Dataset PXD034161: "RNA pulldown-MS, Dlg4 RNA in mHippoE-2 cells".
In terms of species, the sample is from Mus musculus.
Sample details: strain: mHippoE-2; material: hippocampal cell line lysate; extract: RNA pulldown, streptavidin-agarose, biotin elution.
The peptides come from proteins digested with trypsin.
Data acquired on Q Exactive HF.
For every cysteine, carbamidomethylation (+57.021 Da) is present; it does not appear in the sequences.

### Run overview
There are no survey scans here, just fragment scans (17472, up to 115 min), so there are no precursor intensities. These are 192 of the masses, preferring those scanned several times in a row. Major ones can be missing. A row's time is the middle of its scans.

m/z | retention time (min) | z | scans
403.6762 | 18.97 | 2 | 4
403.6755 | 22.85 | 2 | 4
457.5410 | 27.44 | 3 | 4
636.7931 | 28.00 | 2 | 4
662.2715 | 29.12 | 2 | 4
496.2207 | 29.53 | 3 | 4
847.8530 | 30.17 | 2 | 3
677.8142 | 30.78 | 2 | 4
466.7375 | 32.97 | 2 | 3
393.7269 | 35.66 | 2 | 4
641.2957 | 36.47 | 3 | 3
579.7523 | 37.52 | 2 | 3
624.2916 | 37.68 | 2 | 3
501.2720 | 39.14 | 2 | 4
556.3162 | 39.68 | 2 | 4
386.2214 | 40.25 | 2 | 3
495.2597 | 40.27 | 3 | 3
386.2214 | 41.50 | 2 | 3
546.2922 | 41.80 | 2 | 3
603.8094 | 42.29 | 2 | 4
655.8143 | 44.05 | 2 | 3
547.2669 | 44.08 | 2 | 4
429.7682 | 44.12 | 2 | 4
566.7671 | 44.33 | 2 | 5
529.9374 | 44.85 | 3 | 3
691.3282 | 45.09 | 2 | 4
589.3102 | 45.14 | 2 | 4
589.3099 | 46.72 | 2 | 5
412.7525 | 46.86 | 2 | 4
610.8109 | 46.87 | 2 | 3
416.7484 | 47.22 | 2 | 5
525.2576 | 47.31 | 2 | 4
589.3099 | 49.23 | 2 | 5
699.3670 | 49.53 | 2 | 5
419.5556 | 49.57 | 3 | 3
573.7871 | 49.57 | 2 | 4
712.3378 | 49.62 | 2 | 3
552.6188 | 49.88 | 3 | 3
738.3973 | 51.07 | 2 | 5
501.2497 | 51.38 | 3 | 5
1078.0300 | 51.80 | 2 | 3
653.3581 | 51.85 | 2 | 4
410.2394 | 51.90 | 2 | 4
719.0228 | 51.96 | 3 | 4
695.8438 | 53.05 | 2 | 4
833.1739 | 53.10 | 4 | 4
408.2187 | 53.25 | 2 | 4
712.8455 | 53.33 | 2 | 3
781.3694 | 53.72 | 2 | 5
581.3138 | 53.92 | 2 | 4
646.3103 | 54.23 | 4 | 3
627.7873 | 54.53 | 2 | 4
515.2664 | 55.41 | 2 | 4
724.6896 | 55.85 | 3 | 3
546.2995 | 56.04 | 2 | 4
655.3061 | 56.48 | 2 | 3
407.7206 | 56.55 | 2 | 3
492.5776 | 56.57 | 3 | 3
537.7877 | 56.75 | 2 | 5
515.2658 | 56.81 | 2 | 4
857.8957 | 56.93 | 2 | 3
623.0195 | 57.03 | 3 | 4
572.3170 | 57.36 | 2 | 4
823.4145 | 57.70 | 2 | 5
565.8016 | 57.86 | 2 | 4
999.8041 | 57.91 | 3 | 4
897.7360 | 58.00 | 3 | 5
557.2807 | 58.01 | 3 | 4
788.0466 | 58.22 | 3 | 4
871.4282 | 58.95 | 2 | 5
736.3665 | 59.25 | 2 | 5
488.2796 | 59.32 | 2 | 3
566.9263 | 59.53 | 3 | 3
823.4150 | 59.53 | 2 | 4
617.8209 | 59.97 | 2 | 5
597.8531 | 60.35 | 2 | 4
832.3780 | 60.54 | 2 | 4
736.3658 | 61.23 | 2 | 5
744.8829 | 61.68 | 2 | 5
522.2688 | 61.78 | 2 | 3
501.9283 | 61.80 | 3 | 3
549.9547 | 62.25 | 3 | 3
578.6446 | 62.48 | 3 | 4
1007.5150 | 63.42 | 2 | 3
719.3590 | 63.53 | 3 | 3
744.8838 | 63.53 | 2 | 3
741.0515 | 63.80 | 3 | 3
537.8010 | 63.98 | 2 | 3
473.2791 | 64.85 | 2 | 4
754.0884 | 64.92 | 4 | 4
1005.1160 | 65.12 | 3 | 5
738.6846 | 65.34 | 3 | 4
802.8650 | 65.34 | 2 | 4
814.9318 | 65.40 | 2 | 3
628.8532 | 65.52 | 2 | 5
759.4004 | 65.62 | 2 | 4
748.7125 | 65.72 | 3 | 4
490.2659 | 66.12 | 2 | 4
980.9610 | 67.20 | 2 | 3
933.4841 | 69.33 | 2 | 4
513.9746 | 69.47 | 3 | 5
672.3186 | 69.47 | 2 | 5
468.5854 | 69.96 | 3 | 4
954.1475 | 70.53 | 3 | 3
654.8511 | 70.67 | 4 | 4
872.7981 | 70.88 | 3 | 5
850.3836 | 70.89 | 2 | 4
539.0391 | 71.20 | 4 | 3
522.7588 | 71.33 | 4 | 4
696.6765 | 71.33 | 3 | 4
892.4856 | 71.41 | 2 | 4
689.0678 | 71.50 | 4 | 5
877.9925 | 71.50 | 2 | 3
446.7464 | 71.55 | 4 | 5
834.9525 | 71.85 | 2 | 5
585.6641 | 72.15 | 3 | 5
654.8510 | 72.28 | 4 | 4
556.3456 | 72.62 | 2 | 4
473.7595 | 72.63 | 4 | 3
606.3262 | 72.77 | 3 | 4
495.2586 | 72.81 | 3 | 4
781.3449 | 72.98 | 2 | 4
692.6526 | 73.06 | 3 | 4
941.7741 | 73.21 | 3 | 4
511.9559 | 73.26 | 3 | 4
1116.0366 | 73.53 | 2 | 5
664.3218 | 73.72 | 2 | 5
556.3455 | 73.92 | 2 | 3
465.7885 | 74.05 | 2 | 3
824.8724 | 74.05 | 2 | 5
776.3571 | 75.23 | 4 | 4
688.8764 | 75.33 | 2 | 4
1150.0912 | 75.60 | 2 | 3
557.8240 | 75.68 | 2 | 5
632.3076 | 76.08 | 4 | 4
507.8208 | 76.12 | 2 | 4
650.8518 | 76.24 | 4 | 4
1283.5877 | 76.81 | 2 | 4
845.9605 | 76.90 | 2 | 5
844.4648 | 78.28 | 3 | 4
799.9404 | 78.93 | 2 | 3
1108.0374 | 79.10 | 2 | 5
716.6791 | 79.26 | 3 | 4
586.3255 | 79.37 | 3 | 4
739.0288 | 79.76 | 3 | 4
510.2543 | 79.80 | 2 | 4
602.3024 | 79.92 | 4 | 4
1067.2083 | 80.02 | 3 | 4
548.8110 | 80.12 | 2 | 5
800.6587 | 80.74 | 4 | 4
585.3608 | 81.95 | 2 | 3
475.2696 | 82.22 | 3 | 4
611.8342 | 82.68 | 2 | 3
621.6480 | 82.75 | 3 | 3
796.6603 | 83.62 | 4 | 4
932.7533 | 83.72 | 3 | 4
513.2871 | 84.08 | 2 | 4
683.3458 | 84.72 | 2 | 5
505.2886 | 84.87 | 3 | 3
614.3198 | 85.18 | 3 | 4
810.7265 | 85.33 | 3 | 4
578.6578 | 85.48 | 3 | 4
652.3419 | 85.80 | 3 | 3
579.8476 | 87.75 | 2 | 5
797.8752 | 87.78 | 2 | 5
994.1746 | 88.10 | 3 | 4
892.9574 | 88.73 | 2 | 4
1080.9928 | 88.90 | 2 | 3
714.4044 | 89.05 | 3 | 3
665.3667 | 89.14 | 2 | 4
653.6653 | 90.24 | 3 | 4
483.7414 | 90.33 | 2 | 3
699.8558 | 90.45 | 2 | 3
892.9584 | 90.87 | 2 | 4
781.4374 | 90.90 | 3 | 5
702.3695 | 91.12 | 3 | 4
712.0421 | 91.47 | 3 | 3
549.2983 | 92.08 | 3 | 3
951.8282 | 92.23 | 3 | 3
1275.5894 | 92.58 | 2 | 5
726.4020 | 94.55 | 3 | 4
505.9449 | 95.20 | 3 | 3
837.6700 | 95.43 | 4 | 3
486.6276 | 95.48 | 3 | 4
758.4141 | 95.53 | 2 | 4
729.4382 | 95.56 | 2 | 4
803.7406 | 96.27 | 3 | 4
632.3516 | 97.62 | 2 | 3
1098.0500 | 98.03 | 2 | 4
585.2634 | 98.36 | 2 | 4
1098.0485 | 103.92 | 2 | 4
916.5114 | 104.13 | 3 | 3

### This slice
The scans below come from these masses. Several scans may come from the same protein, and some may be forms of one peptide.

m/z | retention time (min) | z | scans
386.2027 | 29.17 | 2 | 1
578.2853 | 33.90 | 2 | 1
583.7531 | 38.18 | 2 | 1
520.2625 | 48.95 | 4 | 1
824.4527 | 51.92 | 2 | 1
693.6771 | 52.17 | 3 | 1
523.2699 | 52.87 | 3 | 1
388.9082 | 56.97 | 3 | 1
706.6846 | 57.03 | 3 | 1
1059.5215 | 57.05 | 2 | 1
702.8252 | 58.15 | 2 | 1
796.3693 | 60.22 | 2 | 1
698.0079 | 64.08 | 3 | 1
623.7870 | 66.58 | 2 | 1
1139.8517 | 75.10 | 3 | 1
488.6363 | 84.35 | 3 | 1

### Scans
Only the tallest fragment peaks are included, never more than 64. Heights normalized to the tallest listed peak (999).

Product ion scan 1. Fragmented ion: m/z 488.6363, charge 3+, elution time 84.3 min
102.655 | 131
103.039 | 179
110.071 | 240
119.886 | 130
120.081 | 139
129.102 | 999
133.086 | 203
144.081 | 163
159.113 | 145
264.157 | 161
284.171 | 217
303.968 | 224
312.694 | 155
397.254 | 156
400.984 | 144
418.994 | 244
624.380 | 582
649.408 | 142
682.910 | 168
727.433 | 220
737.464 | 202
Annotated peaks:
mz,ion
284.171,y2 +HK
397.254,y3 +L
624.380,y5 +NL
312.694,y5^2
737.464,y6 +L
682.910,y12^2
727.433,b7
129.102,y1-18
159.113,a2
110.071,imm. H
Hits:
- VSLKDLALNLLHK | good, 90%

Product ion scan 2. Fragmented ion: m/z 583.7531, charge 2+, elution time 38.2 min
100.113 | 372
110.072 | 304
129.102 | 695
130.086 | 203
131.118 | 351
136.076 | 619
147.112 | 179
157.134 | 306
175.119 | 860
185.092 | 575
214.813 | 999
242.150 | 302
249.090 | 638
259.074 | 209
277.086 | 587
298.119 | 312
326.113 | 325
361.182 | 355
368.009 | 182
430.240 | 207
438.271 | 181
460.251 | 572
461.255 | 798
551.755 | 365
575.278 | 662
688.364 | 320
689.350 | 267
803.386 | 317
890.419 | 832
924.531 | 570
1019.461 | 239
Annotated peaks:
mz,ion
175.119,y1 +R
361.182,y3 +AD
460.251,y4 +V
575.278,y5 +D
688.364,y6 +L
803.386,y7 +D
890.419,y8 +S
1019.461,y9 +E
277.086,b2 +M[Oxidation]E
259.074,b2-18
249.090,a2
551.755,prec-64^2
Hits:
- M[Oxidation]ESDLDVADR | firm, 99%

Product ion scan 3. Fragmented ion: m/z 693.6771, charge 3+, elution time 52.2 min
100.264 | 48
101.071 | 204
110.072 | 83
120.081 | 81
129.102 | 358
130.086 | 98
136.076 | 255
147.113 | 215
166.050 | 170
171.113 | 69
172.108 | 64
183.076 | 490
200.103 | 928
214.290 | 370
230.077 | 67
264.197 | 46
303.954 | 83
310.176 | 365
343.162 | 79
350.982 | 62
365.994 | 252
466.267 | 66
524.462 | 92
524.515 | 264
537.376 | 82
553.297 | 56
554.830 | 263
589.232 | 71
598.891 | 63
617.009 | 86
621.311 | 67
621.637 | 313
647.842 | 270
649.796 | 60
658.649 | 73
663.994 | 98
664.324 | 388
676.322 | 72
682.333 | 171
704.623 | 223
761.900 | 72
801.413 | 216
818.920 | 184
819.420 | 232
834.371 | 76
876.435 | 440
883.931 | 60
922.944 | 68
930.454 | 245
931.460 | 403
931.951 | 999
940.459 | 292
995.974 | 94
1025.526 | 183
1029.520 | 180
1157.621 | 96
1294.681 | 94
Annotated peaks:
mz,ion
147.113,y1 +K
310.176,y2 +Y
466.267,y4 +GV
553.297,y5 +S
801.413,y7 +TF
930.454,y8 +E
1029.520,y9 +V
1157.621,y10 +K
1294.681,y11 +H
647.842,y11^2
761.900,y13^2 +VE
818.920,y14^2 +N
876.435,y15^2 +N[Deamidated]
940.459,y16^2 +Q
200.103,b2 +AQ
129.102,y1-18
130.086,y1-17
931.460,y16-18^2
931.951,y16-17^2
995.974,y17-17^2
183.076,b2-17
172.108,a2
230.077,int(N[Deamidated]N)
343.162,int(NVE)
101.071,imm. Q
110.072,imm. H
120.081,imm. F
136.076,imm. Y
819.420,y14^2 13C
Hits:
- AQQN[Deamidated]NVEHKVETFSGVYK | fair, 80%
- AQQNN[Deamidated]VEHKVETFSGVYK | speculative, 20%
The site of the modification is ambiguous.

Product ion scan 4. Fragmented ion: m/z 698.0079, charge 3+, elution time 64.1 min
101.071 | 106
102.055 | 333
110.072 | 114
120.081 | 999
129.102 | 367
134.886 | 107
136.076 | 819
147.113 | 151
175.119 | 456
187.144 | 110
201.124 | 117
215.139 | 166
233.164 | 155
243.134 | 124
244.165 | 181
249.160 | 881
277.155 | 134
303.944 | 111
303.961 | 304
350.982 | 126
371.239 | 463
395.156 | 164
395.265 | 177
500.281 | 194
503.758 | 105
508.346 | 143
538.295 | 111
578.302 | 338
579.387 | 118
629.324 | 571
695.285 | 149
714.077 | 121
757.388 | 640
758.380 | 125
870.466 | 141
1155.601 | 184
Annotated peaks:
mz,ion
175.119,y1 +R
371.239,y3 +PV
500.281,y4 +E
629.324,y5 +E
757.388,y6 +Q
870.466,y7 +L
1155.601,y10 +PST
578.302,y10^2
277.155,b2 +YI
695.285,b6
249.160,a2
187.144,int(TL-28)
215.139,int(TL)
243.134,int(LE)
101.071,imm. Q
102.055,imm. E
136.076,imm. Y
Hits:
- YIDSTDLEPSTLQEEPVR | firm, 99%

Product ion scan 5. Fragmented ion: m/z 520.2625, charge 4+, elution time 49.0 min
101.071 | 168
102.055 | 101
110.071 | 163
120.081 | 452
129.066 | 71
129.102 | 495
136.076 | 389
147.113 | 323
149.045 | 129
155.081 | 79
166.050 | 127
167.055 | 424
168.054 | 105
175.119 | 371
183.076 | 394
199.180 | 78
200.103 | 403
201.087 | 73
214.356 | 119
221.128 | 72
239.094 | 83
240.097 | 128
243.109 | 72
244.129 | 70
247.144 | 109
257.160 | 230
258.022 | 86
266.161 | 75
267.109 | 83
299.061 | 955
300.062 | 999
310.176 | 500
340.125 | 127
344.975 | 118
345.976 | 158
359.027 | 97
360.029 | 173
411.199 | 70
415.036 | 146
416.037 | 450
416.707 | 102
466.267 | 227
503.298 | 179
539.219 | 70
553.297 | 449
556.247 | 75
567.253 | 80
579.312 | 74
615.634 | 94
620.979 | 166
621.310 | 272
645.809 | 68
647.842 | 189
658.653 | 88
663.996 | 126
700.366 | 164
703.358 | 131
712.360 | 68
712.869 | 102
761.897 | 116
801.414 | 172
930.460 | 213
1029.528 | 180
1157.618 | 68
Annotated peaks:
mz,ion
147.113,y1 +K
310.176,y2 +Y
466.267,y4 +GV
553.297,y5 +S
700.366,y6 +F
801.414,y7 +T
930.460,y8 +E
1029.528,y9 +V
1157.618,y10 +K
579.312,y10^2
647.842,y11^2 +H
712.360,y12^2 +E
761.897,y13^2 +V
200.103,b2 +AQ
556.247,b5 +QNN
129.102,y1-18
703.358,y12-18^2
183.076,b2-17
539.219,b5-17
244.129,int(SGV)
101.071,imm. Q
102.055,imm. E
110.071,imm. H
120.081,imm. F
136.076,imm. Y
Hits:
- AQQNNVEHKVETFSGVYK | firm, 99%

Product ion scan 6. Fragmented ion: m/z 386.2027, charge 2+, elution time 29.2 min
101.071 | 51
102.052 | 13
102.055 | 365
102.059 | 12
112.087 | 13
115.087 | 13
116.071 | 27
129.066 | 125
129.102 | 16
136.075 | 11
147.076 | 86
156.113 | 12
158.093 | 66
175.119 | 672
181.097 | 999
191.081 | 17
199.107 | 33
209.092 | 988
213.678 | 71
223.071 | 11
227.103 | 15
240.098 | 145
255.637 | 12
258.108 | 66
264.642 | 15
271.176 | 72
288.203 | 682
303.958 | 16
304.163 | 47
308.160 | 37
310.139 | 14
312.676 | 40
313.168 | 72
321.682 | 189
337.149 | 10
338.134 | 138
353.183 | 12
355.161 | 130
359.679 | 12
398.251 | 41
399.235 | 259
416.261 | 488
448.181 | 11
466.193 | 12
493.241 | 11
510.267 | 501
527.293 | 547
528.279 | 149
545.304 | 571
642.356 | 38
Annotated peaks:
mz,ion
175.119,y1 +R
288.203,y2 +L
416.261,y4 +AG
545.304,y5 +E
642.356,y6 +P
321.682,y6^2
227.103,b2 +EP
158.093,y1-17
271.176,y2-17
398.251,y4-18
399.235,y4-17
527.293,y5-18
528.279,y5-17
264.642,y5-17^2
312.676,y6-18^2
313.168,y6-17^2
209.092,b2-18
338.134,b3-18
466.193,b5-18
102.055,a1
199.107,a2
101.071,int(AG-28)
129.066,int(AG)
240.098,int(EAG-18)
258.108,int(EAG)
355.161,int(PEAG)
112.087,imm. R-17
Hits:
- EPEAGLR | tentative, 40%
- EPEALGR | speculative, 35%
These differ by one swap of neighbours.

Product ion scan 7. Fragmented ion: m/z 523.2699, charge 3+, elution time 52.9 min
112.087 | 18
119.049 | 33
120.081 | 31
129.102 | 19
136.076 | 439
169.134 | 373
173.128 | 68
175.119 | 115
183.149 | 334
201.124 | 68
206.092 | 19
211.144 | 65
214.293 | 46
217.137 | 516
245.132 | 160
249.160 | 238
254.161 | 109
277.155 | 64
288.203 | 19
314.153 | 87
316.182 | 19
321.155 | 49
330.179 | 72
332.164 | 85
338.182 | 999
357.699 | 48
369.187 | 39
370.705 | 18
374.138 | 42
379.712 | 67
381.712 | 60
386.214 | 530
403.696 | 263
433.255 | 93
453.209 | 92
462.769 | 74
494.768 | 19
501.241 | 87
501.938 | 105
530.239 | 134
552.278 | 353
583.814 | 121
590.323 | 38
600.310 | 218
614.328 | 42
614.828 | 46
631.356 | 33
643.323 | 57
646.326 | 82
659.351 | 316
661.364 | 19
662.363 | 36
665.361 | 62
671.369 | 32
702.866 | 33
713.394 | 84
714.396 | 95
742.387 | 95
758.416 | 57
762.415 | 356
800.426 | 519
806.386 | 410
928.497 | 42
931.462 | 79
Annotated peaks:
mz,ion
175.119,y1 +R
338.182,y2 +Y
453.209,y3 +D
552.278,y4 +V
665.361,y5 +I
762.415,y6 +P
381.712,y6^2
646.326,y10^2
702.866,y11^2 +I
277.155,b2 +YI
433.255,b3 +R
659.351,b5 +PE
330.179,b5^2
806.386,b6 +M[Oxidation]
403.696,b6^2
321.155,y2-17
614.328,y10-64^2
742.387,b6-64
249.160,a2
631.356,a5
501.938,prec-64^3
183.149,int(PI-28)
211.144,int(PI)
254.161,int(RP)
374.138,int(PEM[Oxidation])
530.239,int(RPEM[Oxidation])
112.087,imm. R-17
136.076,imm. Y
614.828,y10-64^2 13C
Hits:
- YIRPEM[Oxidation]PIVDYR | firm, 99%
Another precursor seems to contribute: IMSIVDPNR/2 at m/z 522.78, with b2 245.132, b3 332.164, y3 386.214, y4 501.241, y5 600.310, y6 713.394, y7 800.426, y8 931.462

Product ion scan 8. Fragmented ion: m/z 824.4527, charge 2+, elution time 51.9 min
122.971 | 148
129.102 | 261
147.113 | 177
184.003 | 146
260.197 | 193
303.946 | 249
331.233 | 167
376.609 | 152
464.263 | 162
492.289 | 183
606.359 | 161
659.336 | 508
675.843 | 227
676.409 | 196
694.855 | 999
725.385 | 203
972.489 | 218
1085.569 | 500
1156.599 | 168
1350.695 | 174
Annotated peaks:
mz,ion
147.113,y1 +K
260.197,y2 +L
331.233,y3 +A
606.359,y5 +FQ
972.489,y8 +HND
1085.569,y9 +L
1156.599,y10 +A
1350.695,y12 +GH
675.843,y12^2
725.385,y13^2 +V
492.289,b5
676.409,b7 +AL
464.263,b9^2 +HN
659.336,b12^2 +DFQ
694.855,b13^2 +A
129.102,y1-18
Hits:
- VVVGHALHNDFQALK | firm, 99%

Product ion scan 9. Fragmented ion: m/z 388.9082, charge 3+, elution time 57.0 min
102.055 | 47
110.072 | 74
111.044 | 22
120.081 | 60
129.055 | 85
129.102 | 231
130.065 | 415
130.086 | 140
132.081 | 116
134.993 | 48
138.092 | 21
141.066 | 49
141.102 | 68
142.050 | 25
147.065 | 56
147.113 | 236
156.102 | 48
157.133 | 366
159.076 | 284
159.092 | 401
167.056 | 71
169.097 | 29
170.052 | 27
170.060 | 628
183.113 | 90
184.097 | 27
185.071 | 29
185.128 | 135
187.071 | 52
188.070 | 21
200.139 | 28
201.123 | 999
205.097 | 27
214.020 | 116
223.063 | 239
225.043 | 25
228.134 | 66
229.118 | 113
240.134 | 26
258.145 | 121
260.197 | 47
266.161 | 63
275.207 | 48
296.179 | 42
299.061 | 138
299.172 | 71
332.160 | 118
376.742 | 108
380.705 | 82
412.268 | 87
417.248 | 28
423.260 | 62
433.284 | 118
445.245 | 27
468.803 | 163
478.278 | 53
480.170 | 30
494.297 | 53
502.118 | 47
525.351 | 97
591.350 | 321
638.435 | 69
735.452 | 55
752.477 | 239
Annotated peaks:
mz,ion
147.113,y1 +K
275.207,y2 +K
412.268,y3 +H
525.351,y4 +L
638.435,y5 +L
752.477,y6 +N
376.742,y6^2
433.284,y7^2 +L
468.803,y8^2 +A
229.118,b2 +DL
129.102,y1-18
130.086,y1-17
201.123,a2
299.172,int(ALN)
478.278,int(NLLH)
110.072,imm. H
Hits:
- DLALNLLHKK | firm, 99%

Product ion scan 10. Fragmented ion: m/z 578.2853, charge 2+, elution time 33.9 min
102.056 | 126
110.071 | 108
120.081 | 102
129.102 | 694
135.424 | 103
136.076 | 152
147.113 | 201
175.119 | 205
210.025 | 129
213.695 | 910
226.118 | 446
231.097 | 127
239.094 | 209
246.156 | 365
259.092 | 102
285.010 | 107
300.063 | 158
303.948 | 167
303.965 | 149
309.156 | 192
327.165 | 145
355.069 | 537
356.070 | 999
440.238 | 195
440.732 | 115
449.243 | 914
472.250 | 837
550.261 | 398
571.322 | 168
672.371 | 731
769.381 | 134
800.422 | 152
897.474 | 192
Annotated peaks:
mz,ion
175.119,y1 +R
246.156,y2 +A
472.250,y4 +PE
571.322,y5 +V
672.371,y6 +T
800.422,y7 +Q
897.474,y8 +P
449.243,y8^2
259.092,b2 +EE
440.238,y8-18^2
440.732,y8-17^2
102.056,a1
231.097,a2
226.118,int(PQ)
309.156,int(PQT-18)
327.165,int(PQT)
Hits:
- EEPQTVPEAR | firm, 99%

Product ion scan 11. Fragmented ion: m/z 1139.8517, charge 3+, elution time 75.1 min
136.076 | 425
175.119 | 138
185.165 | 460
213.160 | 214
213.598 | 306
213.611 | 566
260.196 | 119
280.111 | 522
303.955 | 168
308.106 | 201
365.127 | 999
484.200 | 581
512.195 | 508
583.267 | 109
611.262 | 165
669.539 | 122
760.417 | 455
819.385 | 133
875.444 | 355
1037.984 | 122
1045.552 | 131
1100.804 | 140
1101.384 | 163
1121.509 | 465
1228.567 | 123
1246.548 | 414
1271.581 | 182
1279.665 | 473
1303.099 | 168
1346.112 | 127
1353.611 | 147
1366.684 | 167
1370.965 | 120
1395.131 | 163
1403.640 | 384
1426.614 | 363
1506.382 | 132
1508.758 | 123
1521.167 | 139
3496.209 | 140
Annotated peaks: none
Hits: unknown
Several fragments fit a peptide of similar m/z: CFGFVTYSNVEEADAAM[Oxidation]AASPHAVDGNTVELK/3 at m/z 1139.52, with y2 260.196, b2 308.106, b3 365.127, b4 512.195, b5 611.262, y7 760.417, y8 875.444, y10 1045.552, y12 1279.665

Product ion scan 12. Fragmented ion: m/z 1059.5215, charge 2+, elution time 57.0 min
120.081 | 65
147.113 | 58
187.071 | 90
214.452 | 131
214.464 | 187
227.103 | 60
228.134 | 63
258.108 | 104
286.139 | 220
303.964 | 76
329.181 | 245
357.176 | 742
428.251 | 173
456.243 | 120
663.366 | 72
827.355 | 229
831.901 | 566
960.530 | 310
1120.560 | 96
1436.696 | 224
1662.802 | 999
Annotated peaks:
mz,ion
147.113,y1 +K
663.366,y6
960.530,y9 +PSL
1120.560,y10 +C
1436.696,y13 +STQ
1662.802,y15 +PE
831.901,y15^2
228.134,b3 +VAG
357.176,b4 +E
456.243,b5 +V
329.181,a4
428.251,a5
187.071,int(GE)
227.103,int(PE)
258.108,int(AGE)
286.139,int(GEV)
Hits:
- VAGEVPESTQCPSLTSLNTK | good, 90%

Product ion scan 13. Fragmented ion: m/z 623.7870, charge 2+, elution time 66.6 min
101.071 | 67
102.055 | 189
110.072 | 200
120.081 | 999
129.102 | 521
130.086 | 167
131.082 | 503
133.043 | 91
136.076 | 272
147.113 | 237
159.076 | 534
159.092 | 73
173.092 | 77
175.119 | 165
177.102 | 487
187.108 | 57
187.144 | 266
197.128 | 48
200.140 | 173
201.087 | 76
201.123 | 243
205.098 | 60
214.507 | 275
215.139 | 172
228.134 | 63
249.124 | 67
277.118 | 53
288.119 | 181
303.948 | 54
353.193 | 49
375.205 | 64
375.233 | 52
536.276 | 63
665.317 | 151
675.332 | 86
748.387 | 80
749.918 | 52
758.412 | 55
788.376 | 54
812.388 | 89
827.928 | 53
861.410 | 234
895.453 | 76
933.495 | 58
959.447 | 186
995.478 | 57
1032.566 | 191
Annotated peaks:
mz,ion
147.113,y1 +K
536.276,y4 +M[Oxidation]LE
665.317,y5 +E
812.388,y6 +F
959.447,y7 +F
159.076,b2 +SA
288.119,b3 +E
129.102,y1-18
130.086,y1-17
748.387,y6-64
895.453,y7-64
131.082,a2
102.055,imm. E
120.081,imm. F
Hits:
- SAEFFEM[Oxidation]LEK | firm, 99%

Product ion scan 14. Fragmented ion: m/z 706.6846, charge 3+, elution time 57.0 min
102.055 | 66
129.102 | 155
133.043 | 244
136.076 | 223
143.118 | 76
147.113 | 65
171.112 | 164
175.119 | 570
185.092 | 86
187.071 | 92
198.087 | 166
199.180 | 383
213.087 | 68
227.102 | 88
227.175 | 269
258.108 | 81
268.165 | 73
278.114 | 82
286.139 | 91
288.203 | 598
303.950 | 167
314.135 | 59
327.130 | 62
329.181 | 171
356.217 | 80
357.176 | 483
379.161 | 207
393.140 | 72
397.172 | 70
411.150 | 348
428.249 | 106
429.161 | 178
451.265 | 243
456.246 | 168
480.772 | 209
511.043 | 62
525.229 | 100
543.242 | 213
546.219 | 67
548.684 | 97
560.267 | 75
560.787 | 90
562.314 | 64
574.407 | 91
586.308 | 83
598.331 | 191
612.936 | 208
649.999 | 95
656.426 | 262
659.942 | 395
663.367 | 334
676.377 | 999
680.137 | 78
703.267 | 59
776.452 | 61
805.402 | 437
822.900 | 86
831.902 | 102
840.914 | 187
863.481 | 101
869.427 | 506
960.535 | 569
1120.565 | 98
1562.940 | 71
The same neutral mass as scan 12, at another charge and at about the same time. The peaks in common include scan 12's b4, b5, y1, y6, y9, y10 and y15^2.
Annotated peaks:
mz,ion
147.113,y1 +K
562.314,y5
663.367,y6 +T
776.452,y7 +L
863.481,y8 +S
960.535,y9 +P
480.772,y9^2
1120.565,y10 +C
560.787,y10^2
831.902,y15^2
171.112,b2 +VA
357.176,b4 +GE
456.246,b5 +V
129.102,y1-18
822.900,y15-18^2
143.118,a2
329.181,a4
428.249,a5
258.108,int(AGE)
286.139,int(GEV)
314.135,int(PES)
543.242,int(PESTQ)
703.267,int(PESTQC)
102.055,imm. E
133.043,imm. C(cam)
Hits:
- VAGEVPESTQCPSLTSLNTK | firm, 99%

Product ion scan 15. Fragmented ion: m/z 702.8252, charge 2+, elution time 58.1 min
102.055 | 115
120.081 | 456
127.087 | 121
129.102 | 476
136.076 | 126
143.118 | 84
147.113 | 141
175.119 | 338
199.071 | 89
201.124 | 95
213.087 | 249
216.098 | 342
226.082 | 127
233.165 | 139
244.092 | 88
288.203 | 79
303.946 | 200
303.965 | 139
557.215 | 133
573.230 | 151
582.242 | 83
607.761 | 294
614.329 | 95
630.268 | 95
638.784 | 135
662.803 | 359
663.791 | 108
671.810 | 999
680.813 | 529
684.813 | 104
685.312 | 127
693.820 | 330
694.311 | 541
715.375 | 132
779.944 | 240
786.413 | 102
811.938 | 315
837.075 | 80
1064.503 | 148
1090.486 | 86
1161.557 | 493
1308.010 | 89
Annotated peaks:
mz,ion
175.119,y1 +R
614.329,y4 +LYY
715.375,y5 +T
786.413,y6 +A
1064.503,y8 +DY
1161.557,y9 +P
244.092,b2 +NE
226.082,b2-18
216.098,a2
693.820,prec-18^2
694.311,prec-17^2
102.055,imm. E
136.076,imm. Y
Hits:
- NEPDYATLYYR | firm, 99%

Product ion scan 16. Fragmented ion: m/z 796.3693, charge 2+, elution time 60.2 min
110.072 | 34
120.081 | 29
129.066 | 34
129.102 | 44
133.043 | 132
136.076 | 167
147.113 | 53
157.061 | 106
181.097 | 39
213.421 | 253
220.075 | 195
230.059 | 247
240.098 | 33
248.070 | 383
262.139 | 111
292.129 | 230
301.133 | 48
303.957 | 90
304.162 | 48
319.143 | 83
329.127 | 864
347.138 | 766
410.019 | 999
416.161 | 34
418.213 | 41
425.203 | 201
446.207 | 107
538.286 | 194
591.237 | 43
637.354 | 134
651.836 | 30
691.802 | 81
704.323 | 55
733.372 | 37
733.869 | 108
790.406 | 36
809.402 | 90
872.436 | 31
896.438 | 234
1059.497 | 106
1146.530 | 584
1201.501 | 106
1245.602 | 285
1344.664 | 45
Annotated peaks:
mz,ion
147.113,y1 +K
262.139,y2 +D
425.203,y3 +Y
538.286,y4 +L
637.354,y5 +V
809.402,y7 +GD
896.438,y8 +S
1059.497,y9 +Y
1146.530,y10 +S
1245.602,y11 +V
1344.664,y12 +V
248.070,b2 +CS
347.138,b3 +V
446.207,b4 +V
129.102,y1-18
230.059,b2-18
329.127,b3-18
133.043,a1
220.075,a2
319.143,a3
418.213,a4
136.076,imm. Y
Hits:
- CSVVSYSGDVLYDK | firm, 99%

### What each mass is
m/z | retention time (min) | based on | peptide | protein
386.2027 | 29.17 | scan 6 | EPEAGLR (only a guess) | -
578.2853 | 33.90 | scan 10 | EEPQTVPEAR | Junb
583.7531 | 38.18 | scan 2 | M[Oxidation]ESDLDVADR | Snap47
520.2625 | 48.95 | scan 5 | AQQNNVEHKVETFSGVYK | Rps7
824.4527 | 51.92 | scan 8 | VVVGHALHNDFQALK | Aen
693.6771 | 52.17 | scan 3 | AQQN[Deamidated]NVEHKVETFSGVYK (site uncertain) | Rps7
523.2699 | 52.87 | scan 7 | YIRPEM[Oxidation]PIVDYR | Aen
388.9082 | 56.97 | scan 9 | DLALNLLHKK | Aen
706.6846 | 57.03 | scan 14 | VAGEVPESTQCPSLTSLNTK | Aen
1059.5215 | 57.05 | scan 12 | VAGEVPESTQCPSLTSLNTK | Aen
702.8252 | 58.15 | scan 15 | NEPDYATLYYR | N4bp3
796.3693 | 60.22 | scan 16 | CSVVSYSGDVLYDK | Aen
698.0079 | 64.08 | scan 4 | YIDSTDLEPSTLQEEPVR | Ctps1
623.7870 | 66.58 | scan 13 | SAEFFEM[Oxidation]LEK | Rap1gap2
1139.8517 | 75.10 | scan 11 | unknown | -
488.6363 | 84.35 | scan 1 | VSLKDLALNLLHK | Aen

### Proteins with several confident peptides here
- Scans 1, 7, 8, 9, 12, 14 and 16: 6 peptides of Apoptosis-enhancing nuclease (Aen, Q9CZI9). These scans cover residues 2-21, 131-156, 188-202 and 231-244 of its 336 residues.